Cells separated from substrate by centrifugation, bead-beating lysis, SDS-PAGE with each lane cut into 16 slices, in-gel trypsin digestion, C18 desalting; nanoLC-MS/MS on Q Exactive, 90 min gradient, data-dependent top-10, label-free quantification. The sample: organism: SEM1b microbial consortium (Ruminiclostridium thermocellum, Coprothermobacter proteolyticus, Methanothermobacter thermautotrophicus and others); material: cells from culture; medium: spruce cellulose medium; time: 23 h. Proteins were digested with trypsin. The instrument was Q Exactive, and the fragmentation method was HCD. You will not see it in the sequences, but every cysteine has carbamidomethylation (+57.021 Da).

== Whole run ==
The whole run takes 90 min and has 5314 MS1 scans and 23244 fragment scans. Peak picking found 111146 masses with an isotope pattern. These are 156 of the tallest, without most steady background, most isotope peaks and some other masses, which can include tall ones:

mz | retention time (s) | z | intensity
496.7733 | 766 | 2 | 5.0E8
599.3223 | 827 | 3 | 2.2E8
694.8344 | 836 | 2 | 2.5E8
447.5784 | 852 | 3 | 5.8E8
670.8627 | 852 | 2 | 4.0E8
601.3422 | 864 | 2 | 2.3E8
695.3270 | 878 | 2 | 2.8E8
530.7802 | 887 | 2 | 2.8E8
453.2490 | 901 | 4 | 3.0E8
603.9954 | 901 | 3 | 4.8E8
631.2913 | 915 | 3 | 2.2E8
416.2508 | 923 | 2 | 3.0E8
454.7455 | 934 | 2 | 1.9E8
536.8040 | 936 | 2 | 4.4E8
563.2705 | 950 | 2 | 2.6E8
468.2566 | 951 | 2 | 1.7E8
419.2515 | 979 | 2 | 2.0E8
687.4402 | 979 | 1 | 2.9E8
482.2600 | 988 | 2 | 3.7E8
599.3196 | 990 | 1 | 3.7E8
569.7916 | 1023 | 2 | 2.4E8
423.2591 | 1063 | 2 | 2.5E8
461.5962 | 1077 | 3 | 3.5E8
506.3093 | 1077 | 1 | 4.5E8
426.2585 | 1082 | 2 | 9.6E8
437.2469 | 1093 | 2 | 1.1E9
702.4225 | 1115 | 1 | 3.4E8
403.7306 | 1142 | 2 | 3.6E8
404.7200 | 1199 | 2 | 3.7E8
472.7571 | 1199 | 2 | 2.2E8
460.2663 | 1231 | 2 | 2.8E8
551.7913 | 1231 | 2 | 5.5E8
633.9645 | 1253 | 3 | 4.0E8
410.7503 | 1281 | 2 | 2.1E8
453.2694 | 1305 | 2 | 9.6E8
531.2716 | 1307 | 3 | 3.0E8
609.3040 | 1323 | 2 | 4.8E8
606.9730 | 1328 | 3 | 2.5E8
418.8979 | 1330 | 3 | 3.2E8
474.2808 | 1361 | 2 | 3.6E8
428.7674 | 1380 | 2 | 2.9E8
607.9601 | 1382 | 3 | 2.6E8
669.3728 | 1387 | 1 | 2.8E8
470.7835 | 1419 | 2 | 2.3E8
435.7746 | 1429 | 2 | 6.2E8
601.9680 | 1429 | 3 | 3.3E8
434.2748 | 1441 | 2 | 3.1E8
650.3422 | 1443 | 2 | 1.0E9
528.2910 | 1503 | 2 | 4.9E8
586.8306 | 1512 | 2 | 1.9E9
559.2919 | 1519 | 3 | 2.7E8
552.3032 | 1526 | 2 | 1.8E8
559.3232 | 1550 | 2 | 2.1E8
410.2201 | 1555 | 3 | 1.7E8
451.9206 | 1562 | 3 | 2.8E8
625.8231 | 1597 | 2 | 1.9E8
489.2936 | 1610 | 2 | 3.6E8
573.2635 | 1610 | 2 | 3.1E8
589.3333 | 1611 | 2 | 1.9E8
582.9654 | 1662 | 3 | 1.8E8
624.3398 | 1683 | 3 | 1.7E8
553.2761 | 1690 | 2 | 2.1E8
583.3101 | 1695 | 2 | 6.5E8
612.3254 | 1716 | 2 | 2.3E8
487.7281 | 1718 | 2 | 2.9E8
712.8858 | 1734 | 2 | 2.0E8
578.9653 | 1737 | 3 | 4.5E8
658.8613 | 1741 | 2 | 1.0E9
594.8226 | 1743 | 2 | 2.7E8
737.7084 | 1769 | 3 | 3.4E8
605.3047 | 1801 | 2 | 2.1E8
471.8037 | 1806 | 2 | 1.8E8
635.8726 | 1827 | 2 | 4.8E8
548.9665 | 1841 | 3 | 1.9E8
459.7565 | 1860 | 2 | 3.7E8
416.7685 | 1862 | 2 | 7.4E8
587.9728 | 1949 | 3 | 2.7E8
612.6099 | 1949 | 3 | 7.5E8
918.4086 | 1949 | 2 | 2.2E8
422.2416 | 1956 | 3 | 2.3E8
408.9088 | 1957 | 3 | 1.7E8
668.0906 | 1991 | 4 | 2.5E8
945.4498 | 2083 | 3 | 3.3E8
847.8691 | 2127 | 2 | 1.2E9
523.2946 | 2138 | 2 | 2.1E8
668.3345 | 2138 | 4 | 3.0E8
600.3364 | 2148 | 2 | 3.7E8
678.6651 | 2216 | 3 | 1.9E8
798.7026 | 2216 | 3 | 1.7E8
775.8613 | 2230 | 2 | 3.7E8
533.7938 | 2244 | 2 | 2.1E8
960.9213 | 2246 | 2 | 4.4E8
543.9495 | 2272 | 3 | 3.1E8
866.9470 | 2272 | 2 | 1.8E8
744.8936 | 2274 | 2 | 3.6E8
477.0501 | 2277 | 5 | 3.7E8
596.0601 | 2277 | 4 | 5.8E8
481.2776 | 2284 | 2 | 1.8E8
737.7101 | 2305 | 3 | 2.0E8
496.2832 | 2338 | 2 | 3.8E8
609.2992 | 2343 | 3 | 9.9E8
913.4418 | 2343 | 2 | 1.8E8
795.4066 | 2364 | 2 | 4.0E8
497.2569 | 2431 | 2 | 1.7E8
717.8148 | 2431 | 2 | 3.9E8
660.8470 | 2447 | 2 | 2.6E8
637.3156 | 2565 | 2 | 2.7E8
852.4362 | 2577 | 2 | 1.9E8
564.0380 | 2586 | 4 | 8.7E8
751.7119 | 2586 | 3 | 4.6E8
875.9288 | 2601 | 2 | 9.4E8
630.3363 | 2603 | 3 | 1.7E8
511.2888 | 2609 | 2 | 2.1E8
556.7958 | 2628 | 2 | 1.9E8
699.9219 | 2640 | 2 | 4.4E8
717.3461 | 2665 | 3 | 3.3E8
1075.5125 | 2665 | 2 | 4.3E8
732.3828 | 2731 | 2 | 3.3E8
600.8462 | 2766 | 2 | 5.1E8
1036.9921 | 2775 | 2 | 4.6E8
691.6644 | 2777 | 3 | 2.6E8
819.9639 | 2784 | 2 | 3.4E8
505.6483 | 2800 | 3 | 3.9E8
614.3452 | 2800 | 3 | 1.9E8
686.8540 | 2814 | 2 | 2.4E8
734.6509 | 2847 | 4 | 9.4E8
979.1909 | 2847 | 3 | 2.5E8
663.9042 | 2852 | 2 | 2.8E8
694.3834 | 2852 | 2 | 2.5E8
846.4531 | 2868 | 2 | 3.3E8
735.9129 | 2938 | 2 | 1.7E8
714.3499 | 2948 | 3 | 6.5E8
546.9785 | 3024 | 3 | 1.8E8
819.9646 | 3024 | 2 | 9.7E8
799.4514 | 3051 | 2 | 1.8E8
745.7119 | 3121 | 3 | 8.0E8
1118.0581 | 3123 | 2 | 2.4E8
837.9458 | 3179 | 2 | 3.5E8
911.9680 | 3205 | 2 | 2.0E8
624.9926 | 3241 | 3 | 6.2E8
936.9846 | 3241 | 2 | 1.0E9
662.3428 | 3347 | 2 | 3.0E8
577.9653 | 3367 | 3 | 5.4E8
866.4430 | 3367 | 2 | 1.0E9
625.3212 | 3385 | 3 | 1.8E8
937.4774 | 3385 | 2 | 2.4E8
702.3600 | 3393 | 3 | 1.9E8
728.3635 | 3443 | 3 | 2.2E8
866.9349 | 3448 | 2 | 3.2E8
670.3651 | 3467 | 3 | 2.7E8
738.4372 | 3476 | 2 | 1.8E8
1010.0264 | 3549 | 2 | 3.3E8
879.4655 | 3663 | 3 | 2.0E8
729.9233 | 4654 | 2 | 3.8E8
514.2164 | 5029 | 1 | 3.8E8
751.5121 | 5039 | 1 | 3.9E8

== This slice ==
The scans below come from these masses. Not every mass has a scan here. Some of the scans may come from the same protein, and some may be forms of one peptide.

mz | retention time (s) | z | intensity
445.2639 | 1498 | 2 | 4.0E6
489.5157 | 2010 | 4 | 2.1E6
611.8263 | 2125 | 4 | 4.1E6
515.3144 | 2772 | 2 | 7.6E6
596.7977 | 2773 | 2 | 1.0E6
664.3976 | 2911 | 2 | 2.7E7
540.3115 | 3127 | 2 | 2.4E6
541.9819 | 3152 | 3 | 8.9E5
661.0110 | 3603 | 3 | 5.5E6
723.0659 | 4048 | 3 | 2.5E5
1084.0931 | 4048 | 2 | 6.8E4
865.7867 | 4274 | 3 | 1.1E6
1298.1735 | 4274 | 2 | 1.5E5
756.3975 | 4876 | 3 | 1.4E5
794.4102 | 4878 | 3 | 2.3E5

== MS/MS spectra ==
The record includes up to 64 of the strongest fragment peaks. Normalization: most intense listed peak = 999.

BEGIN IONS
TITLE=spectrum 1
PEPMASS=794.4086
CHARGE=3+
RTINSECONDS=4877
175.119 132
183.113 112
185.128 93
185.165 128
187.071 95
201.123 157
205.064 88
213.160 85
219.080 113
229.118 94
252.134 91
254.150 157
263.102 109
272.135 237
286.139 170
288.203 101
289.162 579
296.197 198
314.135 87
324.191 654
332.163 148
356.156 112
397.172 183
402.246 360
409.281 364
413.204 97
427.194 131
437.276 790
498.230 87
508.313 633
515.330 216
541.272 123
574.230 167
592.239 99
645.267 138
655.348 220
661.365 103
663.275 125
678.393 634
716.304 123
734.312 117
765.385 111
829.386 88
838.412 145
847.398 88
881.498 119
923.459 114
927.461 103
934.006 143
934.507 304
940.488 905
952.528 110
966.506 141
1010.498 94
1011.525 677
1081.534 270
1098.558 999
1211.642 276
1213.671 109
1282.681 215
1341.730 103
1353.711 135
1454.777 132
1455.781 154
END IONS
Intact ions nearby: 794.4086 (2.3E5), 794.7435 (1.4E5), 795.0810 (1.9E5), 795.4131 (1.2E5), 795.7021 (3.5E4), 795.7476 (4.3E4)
Fragment annotation: 289.162 (y2 +RN), 402.246 (y3 +I), 515.330 (y4 +L), 678.393 (y5 +Y), 940.488 (y7 +FD), 1011.525 (y8 +A), 1098.558 (y9 +S), 1211.642 (y10 +L), 1282.681 (y11 +A), 1353.711 (y12 +A), 1454.777 (y13 +T), 324.191 (b3 +[Gln->pyro-Glu]-QIV), 437.276 (b4 +I), 508.313 (b5 +A), 655.348 (b6 +M[Oxidation]), 927.461 (b10), 272.135 (y2-17), 661.365 (y5-17), 923.459 (y7-17), 541.272 (y9-17^2), 838.412 (b9-18), 1010.498 (b11-18), 1081.534 (b12-18), 296.197 (a3), 409.281 (a4), 183.113 (internal LS-18), 185.128 (internal IA), 185.165 (internal IV-28), 201.123 (internal LS), 205.064 (internal M[Oxidation]G), 213.160 (internal IV), 219.080 (internal AM[Oxidation]), 263.102 (internal FD), 332.163 (internal IAM[Oxidation]), 1455.781 (y13 M+1)
Candidate sequences:
  [Gln->pyro-Glu]-QIVIAM[Oxidation]GSGATAALSAFDYLIRN 99%

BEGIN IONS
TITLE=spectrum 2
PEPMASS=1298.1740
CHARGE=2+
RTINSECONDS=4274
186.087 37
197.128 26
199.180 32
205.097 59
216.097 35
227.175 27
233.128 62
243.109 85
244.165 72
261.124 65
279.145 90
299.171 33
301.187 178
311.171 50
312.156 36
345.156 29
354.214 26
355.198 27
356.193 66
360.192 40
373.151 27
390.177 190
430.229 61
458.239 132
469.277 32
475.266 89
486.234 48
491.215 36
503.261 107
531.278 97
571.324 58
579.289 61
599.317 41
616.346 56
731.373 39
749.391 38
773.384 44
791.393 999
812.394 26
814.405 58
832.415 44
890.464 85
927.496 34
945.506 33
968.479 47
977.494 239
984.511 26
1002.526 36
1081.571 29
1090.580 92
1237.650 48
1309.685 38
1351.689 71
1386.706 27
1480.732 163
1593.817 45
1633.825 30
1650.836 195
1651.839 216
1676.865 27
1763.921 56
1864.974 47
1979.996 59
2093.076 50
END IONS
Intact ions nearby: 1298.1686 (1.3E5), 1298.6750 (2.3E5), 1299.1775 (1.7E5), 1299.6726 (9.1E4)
Fragment annotation: 244.165 (y2 +PK), 301.187 (y3 +G), 430.229 (y4 +E), 531.278 (y5 +T), 791.393 (y7 +PY), 890.464 (y8 +V), 977.494 (y9 +S), 1090.580 (y10 +I), 1237.650 (y11 +F), 1351.689 (y12 +N), 1480.732 (y13 +E), 1593.817 (y14 +I), 1650.836 (y15 +G), 1763.921 (y16 +L), 1864.974 (y17 +T), 1979.996 (y18 +D), 2093.076 (y19 +L), 205.097 (b2 +FG), 390.177 (b4 +GQ), 503.261 (b5 +I), 616.346 (b6 +L), 731.373 (b7 +D), 832.415 (b8 +T), 945.506 (b9 +L), 1002.526 (b10 +G), 773.384 (y7-18), 373.151 (b4-17), 486.234 (b5-17), 599.317 (b6-17), 814.405 (b8-18), 927.496 (b9-18), 984.511 (b10-18), 475.266 (a5), 186.087 (internal GQ), 197.128 (internal VP), 199.180 (internal IL-28), 227.175 (internal IL), 233.128 (internal PY-28), 243.109 (internal GGQ), 261.124 (internal PY), 299.171 (internal GQI), 356.193 (internal GGQI), 360.192 (internal VPY), 491.215 (internal PYTE), 1651.839 (y15 M+1)
Candidate sequences:
  FGGQILDTLGIENFISVPYTEGPK 99%

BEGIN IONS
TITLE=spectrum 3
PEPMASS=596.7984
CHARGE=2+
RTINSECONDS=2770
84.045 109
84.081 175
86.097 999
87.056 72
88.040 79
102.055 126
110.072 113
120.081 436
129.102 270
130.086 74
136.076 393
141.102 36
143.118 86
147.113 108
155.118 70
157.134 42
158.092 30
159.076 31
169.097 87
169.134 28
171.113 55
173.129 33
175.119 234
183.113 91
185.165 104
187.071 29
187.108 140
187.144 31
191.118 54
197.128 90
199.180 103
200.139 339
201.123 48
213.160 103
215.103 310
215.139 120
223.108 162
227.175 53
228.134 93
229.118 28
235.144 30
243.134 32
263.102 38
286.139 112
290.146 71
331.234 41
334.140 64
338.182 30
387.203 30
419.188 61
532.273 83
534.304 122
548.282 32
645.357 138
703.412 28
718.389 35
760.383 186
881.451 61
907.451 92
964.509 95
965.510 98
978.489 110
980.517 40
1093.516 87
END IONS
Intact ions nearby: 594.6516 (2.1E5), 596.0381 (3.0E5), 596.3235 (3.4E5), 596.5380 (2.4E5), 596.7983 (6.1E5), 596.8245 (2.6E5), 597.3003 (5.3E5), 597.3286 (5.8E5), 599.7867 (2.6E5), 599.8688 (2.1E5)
Fragment annotation: 175.119 (y1 +R), 290.146 (y2 +D), 419.188 (y3 +E), 532.273 (y4 +I), 645.357 (y5 +L), 760.383 (y6 +D), 907.451 (y7 +F), 978.489 (y8 +A), 1093.516 (y9 +D), 215.103 (b2 +VD), 286.139 (b3 +A), 158.092 (y1-17), 187.108 (a2), 159.076 (internal DA-28), 187.071 (internal DA), 199.180 (internal LI-28), 201.123 (internal DL-28), 215.139 (internal IE-28), 227.175 (internal LI), 229.118 (internal DL), 243.134 (internal IE), 263.102 (internal FD), 334.140 (internal DAF), 84.045 (imm E-18), 86.097 (imm L/I), 88.040 (imm D), 102.055 (imm E), 120.081 (imm F)
Candidate sequences:
  VDAFDLIEDR 99%

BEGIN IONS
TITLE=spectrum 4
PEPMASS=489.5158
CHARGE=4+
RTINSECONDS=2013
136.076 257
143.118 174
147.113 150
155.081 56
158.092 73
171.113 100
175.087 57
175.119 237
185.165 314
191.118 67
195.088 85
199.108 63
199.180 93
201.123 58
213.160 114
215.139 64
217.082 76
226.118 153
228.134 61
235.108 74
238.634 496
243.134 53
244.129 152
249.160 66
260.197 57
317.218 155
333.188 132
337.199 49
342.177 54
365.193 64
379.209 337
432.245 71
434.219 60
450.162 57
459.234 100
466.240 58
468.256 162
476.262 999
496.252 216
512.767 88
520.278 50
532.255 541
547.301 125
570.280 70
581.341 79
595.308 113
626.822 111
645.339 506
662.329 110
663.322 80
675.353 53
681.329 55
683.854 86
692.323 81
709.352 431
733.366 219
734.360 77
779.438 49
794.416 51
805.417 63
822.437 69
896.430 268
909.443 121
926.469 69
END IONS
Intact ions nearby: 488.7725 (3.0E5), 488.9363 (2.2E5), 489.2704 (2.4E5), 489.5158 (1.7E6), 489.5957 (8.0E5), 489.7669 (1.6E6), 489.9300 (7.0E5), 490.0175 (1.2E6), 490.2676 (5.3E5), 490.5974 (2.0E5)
Fragment annotation: none made
Candidate sequences: no confident match

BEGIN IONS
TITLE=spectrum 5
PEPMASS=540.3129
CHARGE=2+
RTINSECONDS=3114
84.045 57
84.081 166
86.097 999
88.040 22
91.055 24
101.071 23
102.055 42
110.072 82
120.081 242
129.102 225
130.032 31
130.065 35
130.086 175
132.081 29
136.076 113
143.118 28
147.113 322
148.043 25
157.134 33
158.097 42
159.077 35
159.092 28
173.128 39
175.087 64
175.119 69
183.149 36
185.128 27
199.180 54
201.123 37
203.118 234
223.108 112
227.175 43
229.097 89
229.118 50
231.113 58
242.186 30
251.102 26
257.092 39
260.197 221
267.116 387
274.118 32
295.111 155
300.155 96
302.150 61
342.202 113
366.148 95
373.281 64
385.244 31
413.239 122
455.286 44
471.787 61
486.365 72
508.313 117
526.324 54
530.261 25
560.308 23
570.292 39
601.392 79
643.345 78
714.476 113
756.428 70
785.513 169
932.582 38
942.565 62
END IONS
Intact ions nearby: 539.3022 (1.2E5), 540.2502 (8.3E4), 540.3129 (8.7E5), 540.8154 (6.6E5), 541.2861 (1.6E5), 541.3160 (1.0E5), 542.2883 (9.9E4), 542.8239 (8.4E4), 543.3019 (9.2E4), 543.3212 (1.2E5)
Fragment annotation: 147.113 (y1 +K), 260.197 (y2 +I), 373.281 (y3 +I), 486.365 (y4 +L), 601.392 (y5 +D), 714.476 (y6 +L), 785.513 (y7 +A), 932.582 (y8 +F), 295.111 (b2 +M[Oxidation]F), 366.148 (b3 +A), 129.102 (y1-18), 130.086 (y1-17), 242.186 (y2-18), 231.113 (b2-64), 302.150 (b3-64), 530.261 (b5-64), 643.345 (b6-64), 756.428 (b7-64), 267.116 (a2), 508.313 (prec-64^2), 157.134 (internal AL-28), 185.128 (internal AL), 199.180 (internal LI-28), 201.123 (internal LD-28), 227.175 (internal LI), 229.118 (internal LD), 300.155 (internal ALD), 342.202 (internal LDL), 413.239 (internal ALDL), 455.286 (internal LDLI), 84.081 (imm K-17), 86.097 (imm L/I), 88.040 (imm D), 120.081 (imm F)
Candidate sequences:
  M[Oxidation]FALDLIIK 99%

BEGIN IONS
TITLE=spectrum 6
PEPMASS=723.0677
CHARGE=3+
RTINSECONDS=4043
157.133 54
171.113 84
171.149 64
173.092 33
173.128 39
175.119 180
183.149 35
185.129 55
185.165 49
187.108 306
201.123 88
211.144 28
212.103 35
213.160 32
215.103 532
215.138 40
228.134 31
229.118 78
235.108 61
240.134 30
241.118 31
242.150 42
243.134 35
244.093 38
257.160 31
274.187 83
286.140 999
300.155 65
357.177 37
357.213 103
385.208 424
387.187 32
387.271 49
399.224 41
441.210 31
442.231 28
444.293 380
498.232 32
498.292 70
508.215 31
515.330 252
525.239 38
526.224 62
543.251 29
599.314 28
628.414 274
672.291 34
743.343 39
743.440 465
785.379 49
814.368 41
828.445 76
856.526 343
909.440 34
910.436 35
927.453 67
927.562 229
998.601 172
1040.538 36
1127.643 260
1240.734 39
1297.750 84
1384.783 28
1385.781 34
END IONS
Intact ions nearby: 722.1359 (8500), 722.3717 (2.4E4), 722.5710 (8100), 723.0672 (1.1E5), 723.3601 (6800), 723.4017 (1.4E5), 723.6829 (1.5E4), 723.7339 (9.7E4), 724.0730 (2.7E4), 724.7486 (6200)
Fragment annotation: 175.119 (y1 +R), 274.187 (y2 +V), 387.271 (y3 +I), 444.293 (y4 +G), 515.330 (y5 +A), 628.414 (y6 +L), 743.440 (y7 +D), 856.526 (y8 +I), 927.562 (y9 +A), 998.601 (y10 +A), 1127.643 (y11 +E), 1240.734 (y12 +I), 1297.750 (y13 +G), 1384.783 (y14 +S), 215.103 (b2 +DV), 286.140 (b3 +A), 385.208 (b4 +V), 498.292 (b5 +I), 927.453 (b11), 1040.538 (b12 +I), 257.160 (y2-17), 909.440 (b11-18), 187.108 (a2), 357.213 (a4), 157.133 (internal AI-28), 171.113 (internal VA), 185.129 (internal AI), 185.165 (internal VI-28), 201.123 (internal ID-28), 213.160 (internal VI), 215.138 (internal IE-28), 228.134 (internal IGG), 229.118 (internal ID), 242.150 (internal LAG), 243.134 (internal IE), 300.155 (internal GIE), 357.177 (internal DLAG), 387.187 (internal SGIE), 910.436 (b11-18 M+1), 1385.781 (y14 M+1)
Candidate sequences:
  DVAVIGGGNSGIEAAIDLAGIVR 99%

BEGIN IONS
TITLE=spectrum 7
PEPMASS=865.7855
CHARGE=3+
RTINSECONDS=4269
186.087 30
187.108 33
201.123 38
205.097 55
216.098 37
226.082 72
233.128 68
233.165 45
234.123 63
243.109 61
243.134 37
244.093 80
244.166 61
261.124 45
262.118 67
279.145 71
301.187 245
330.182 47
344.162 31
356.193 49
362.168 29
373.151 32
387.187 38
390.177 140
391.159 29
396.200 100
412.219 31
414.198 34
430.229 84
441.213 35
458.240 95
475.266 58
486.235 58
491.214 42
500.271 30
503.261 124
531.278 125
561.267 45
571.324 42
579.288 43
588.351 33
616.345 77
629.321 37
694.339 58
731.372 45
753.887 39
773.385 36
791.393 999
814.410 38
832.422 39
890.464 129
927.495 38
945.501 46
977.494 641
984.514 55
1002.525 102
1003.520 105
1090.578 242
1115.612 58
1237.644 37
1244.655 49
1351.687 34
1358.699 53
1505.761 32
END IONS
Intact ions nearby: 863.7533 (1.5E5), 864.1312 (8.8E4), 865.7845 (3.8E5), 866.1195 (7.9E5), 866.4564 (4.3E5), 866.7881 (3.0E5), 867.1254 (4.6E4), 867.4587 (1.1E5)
Same neutral mass as scan 2, in a different charge state and at about the same time. Recurring here: that scan's y4, y5, y7, y8, y9, y10, y11 and y12.
Fragment annotation: 244.166 (y2 +PK), 301.187 (y3 +G), 430.229 (y4 +E), 531.278 (y5 +T), 694.339 (y6 +Y), 791.393 (y7 +P), 396.200 (y7^2), 890.464 (y8 +V), 977.494 (y9 +S), 1090.578 (y10 +I), 1237.644 (y11 +F), 1351.687 (y12 +N), 205.097 (b2 +FG), 262.118 (b3 +G), 390.177 (b4 +Q), 503.261 (b5 +I), 616.345 (b6 +L), 731.372 (b7 +D), 832.422 (b8 +T), 945.501 (b9 +L), 1002.525 (b10 +G), 1115.612 (b11 +I), 1244.655 (b12 +E), 1358.699 (b13 +N), 1505.761 (b14 +F), 412.219 (y4-18), 773.385 (y7-18), 373.151 (b4-17), 486.235 (b5-17), 814.410 (b8-18), 927.495 (b9-18), 984.514 (b10-18), 234.123 (a3), 475.266 (a5), 588.351 (a6), 186.087 (internal GQ), 187.108 (internal SV), 201.123 (internal IS), 216.098 (internal EN-28), 226.082 (internal EN-18), 233.128 (internal PY-28), 243.109 (internal GGQ), 243.134 (internal IE), 244.093 (internal EN), 261.124 (internal PY), 356.193 (internal GGQI), 387.187 (internal DTLG), 391.159 (internal ENF), 414.198 (internal GIEN), 491.214 (internal PYTE), 1003.520 (b10 M+1)
Candidate sequences:
  FGGQILDTLGIENFISVPYTEGPK 99%

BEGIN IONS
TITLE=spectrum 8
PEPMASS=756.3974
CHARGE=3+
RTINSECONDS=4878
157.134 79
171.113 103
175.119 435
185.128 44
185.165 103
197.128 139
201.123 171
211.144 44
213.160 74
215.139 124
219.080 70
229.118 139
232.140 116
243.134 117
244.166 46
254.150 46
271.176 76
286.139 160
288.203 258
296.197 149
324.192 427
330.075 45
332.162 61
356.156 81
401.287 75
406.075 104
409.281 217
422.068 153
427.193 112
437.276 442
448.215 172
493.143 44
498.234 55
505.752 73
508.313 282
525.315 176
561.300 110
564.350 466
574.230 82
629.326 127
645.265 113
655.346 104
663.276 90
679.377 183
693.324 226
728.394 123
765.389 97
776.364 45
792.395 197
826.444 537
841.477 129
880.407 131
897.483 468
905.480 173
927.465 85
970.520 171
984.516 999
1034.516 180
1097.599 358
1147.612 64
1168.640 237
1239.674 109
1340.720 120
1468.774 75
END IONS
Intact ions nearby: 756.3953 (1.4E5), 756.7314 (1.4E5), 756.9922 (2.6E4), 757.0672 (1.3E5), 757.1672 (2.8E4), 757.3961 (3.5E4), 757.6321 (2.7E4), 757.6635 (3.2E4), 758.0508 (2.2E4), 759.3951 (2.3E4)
Against scan 1, the neutral mass is about 114.03 Da lighter. Shared peaks include scan 1's b3, b4, b5, b6 and b10. Shifted by that mass: scan 1's y4 to 401.287 (y3 here), y5 to 564.350 (y4 here), y7 to 826.444 (y6 here), y8 to 897.483 (y7 here), y9 to 984.516 (y8 here).
Fragment annotation: 175.119 (y1 +R), 288.203 (y2 +I), 401.287 (y3 +L), 564.350 (y4 +Y), 679.377 (y5 +D), 826.444 (y6 +F), 897.483 (y7 +A), 984.516 (y8 +S), 1097.599 (y9 +L), 1168.640 (y10 +A), 1239.674 (y11 +A), 1340.720 (y12 +T), 1468.774 (y14 +GA), 324.192 (b3 +[Gln->pyro-Glu]-QIV), 437.276 (b4 +I), 508.313 (b5 +A), 655.346 (b6 +M[Oxidation]), 927.465 (b10), 271.176 (y2-17), 197.128 (a2), 296.197 (a3), 409.281 (a4), 157.134 (internal IA-28), 185.128 (internal IA), 185.165 (internal IV-28), 201.123 (internal LS), 213.160 (internal IV), 219.080 (internal AM[Oxidation]), 332.162 (internal IAM[Oxidation])
Candidate sequences:
  [Gln->pyro-Glu]-QIVIAM[Oxidation]GSGATAALSAFDYLIR 99%
Probable co-eluting peptide: CDM[Oxidation]VDDEELLELVEM[Oxidation]EIR, 3+, precursor 757.34. Ions: 693.324 (y5), 792.395 (y6), 905.480 (y7), 1034.516 (y8)

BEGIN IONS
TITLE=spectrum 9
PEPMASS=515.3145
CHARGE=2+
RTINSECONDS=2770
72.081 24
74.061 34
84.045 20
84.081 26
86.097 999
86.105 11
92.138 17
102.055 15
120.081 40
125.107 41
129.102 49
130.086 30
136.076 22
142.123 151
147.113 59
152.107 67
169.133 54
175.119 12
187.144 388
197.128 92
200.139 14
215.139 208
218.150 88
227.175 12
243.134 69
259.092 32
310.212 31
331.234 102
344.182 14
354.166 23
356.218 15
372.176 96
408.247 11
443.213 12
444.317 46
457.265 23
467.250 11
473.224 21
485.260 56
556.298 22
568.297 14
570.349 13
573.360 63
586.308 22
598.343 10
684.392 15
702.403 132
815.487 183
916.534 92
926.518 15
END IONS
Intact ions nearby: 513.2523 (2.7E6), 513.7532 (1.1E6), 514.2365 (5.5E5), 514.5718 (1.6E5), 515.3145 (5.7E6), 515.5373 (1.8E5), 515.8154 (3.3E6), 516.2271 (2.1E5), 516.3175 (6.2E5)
Fragment annotation: 147.113 (y1 +K), 218.150 (y2 +A), 331.234 (y3 +L), 444.317 (y4 +I), 573.360 (y5 +E), 702.403 (y6 +E), 815.487 (y7 +L), 408.247 (y7^2), 916.534 (y8 +T), 215.139 (b2 +LT), 457.265 (b4 +LE), 586.308 (b5 +E), 129.102 (y1-18), 130.086 (y1-17), 200.139 (y2-18), 684.392 (y6-18), 197.128 (b2-18), 310.212 (b3-18), 568.297 (b5-18), 187.144 (a2), 227.175 (internal IL), 243.134 (internal LE), 259.092 (internal EE), 344.182 (internal TLE), 354.166 (internal LEE-18), 356.218 (internal EIL), 372.176 (internal LEE), 473.224 (internal TLEE), 485.260 (internal LEEI), 74.061 (imm T), 84.045 (imm E-18), 84.081 (imm K-17), 86.097 (imm L/I), 102.055 (imm E)
Candidate sequences:
  LTLEEILAK 99%

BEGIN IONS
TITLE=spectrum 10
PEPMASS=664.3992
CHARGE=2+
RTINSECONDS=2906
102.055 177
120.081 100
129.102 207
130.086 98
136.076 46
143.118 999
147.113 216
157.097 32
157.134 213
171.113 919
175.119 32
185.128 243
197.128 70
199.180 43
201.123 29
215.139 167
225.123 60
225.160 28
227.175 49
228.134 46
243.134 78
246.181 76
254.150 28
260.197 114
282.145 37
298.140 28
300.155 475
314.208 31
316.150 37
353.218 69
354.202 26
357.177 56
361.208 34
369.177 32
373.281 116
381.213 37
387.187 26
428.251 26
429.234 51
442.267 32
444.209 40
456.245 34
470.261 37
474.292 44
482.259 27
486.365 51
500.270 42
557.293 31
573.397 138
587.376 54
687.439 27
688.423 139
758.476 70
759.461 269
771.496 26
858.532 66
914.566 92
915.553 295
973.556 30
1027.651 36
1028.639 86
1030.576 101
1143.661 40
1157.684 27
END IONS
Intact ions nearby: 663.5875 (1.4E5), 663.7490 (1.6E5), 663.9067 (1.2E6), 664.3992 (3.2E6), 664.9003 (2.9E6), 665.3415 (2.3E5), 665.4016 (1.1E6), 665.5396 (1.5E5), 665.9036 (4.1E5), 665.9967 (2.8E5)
Fragment annotation: none made
Candidate sequences: no confident match

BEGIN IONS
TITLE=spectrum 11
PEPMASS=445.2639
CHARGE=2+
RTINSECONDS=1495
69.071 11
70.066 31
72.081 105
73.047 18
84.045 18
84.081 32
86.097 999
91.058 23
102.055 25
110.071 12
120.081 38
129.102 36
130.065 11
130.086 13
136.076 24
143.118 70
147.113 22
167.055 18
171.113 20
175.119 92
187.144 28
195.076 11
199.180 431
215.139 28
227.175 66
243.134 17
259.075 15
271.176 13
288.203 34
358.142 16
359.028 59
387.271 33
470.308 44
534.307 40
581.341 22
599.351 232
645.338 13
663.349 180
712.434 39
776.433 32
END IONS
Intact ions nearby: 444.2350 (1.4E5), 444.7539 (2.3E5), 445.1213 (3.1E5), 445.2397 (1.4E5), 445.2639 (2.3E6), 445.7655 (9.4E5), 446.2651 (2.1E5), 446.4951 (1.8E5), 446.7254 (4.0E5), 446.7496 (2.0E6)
Fragment annotation: 175.119 (y1 +R), 288.203 (y2 +I), 387.271 (y3 +V), 534.307 (y4 +M[Oxidation]), 663.349 (y5 +E), 776.433 (y6 +I), 227.175 (b2 +LI), 271.176 (y2-17), 470.308 (y4-64), 599.351 (y5-64), 645.338 (y5-18), 712.434 (y6-64), 199.180 (a2), 215.139 (internal IE-28), 243.134 (internal IE), 72.081 (imm V), 84.045 (imm E-18), 86.097 (imm L/I), 102.055 (imm E)
Candidate sequences:
  LIEM[Oxidation]VIR 99%

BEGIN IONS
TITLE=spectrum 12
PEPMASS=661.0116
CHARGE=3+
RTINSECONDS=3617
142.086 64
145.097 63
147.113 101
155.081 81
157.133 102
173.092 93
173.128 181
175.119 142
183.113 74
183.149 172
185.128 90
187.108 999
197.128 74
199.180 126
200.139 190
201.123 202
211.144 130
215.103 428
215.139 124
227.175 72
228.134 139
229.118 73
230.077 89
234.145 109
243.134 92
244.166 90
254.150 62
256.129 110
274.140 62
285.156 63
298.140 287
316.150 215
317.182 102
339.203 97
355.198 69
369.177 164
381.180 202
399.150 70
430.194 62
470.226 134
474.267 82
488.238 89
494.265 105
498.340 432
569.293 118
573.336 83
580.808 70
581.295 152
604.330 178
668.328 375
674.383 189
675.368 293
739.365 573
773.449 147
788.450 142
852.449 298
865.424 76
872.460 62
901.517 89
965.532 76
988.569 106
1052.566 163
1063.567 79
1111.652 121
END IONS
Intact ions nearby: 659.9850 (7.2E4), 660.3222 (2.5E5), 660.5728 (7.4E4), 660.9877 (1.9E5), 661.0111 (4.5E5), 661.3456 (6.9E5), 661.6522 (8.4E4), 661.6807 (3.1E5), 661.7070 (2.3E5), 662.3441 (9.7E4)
Fragment annotation: 147.113 (y1 +K), 234.145 (y2 +S), 668.328 (y6), 739.365 (y7 +A), 852.449 (y8 +I), 965.532 (y9 +L), 1052.566 (y10 +S), 215.103 (b2 +DV), 316.150 (b3 +T), 474.267 (y9-18^2), 298.140 (b3-18), 187.108 (a2)
Candidate sequences:
  DVTGTVENISLIAASIM[Dioxidation]SK 85%
  anything else 15%

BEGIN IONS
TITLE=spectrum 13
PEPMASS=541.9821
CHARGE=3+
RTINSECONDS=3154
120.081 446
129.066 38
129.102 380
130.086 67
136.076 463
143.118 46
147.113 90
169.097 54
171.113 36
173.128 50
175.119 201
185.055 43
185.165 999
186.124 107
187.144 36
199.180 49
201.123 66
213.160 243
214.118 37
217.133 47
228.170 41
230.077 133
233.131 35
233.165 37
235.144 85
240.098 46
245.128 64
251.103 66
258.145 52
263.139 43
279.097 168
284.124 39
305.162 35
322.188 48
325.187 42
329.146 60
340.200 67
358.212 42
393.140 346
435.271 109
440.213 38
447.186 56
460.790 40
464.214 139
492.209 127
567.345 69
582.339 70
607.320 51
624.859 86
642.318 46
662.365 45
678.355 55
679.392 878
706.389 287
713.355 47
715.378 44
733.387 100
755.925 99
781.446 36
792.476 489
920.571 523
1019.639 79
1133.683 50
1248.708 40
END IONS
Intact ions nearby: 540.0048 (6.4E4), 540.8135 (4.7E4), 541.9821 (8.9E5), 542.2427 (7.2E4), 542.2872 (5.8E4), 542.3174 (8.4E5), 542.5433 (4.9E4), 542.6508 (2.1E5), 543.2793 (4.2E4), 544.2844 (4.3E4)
Fragment annotation: 175.119 (y1 +R), 322.188 (y2 +F), 435.271 (y3 +L), 582.339 (y4 +F), 679.392 (y5 +P), 340.200 (y5^2), 792.476 (y6 +L), 920.571 (y7 +K), 460.790 (y7^2), 1019.639 (y8 +V), 1133.683 (y9 +N), 567.345 (y9^2), 1248.708 (y10 +D), 624.859 (y10^2), 706.389 (y11^2 +Y), 755.925 (y12^2 +V), 213.160 (b2 +LV), 305.162 (y2-17), 662.365 (y5-17), 358.212 (b3-18), 185.165 (a2), 186.124 (internal NV-28), 214.118 (internal NV), 217.133 (internal PF-28), 228.170 (internal VK), 230.077 (internal DN), 235.144 (internal VY-28), 245.128 (internal PF), 251.103 (internal YD-28), 263.139 (internal VY), 279.097 (internal YD), 329.146 (internal DNV), 393.140 (internal YDN), 492.209 (internal VYDN), 120.081 (imm F), 136.076 (imm Y)
Candidate sequences:
  LVYDNVKLPFLFR 99%

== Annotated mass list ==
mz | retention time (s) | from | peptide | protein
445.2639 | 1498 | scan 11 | LIEM[Oxidation]VIR | pdp
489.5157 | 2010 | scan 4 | unknown | -
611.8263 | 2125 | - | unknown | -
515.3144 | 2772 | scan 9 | LTLEEILAK | Alkyl hydroperoxide reductase, F subunit (A3DGV3)
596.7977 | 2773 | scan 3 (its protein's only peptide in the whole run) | VDAFDLIEDR | ehbK (rests on one peptide)
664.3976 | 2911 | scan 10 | unknown | -
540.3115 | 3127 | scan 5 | M[Oxidation]FALDLIIK | pdp
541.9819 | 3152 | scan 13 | LVYDNVKLPFLFR | Aminotransferase (A3DCY7)
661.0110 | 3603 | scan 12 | DVTGTVENISLIAASIM[Dioxidation]SK | pdp
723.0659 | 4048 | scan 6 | DVAVIGGGNSGIEAAIDLAGIVR | Alkyl hydroperoxide reductase, F subunit (A3DGV3)
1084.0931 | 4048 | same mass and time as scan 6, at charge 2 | DVAVIGGGNSGIEAAIDLAGIVR | Alkyl hydroperoxide reductase, F subunit (A3DGV3)
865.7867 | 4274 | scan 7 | FGGQILDTLGIENFISVPYTEGPK | Alkyl hydroperoxide reductase, F subunit (A3DGV3)
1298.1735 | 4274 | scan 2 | FGGQILDTLGIENFISVPYTEGPK | Alkyl hydroperoxide reductase, F subunit (A3DGV3)
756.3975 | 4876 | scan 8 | [Gln->pyro-Glu]-QIVIAM[Oxidation]GSGATAALSAFDYLIR | Alkyl hydroperoxide reductase, F subunit (A3DGV3)
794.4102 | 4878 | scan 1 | [Gln->pyro-Glu]-QIVIAM[Oxidation]GSGATAALSAFDYLIRN | Alkyl hydroperoxide reductase, F subunit (A3DGV3)

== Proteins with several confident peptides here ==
- Scans 1, 2, 6, 7, 8 and 9: 5 peptides of Alkyl hydroperoxide reductase, F subunit (Cthe_1964, A3DGV3, Acetivibrio thermocellus). These scans cover residues 185-193, 241-264, 349-371 and 487-509 of its 509 residues.
- Scans 5, 11 and 12: 3 peptides of Pyrimidine-nucleoside phosphorylase (pdp, L7VRC3, Thermoclostridium stercorarium). These scans cover residues 1-9, 169-187 and 308-314 of its 433 residues.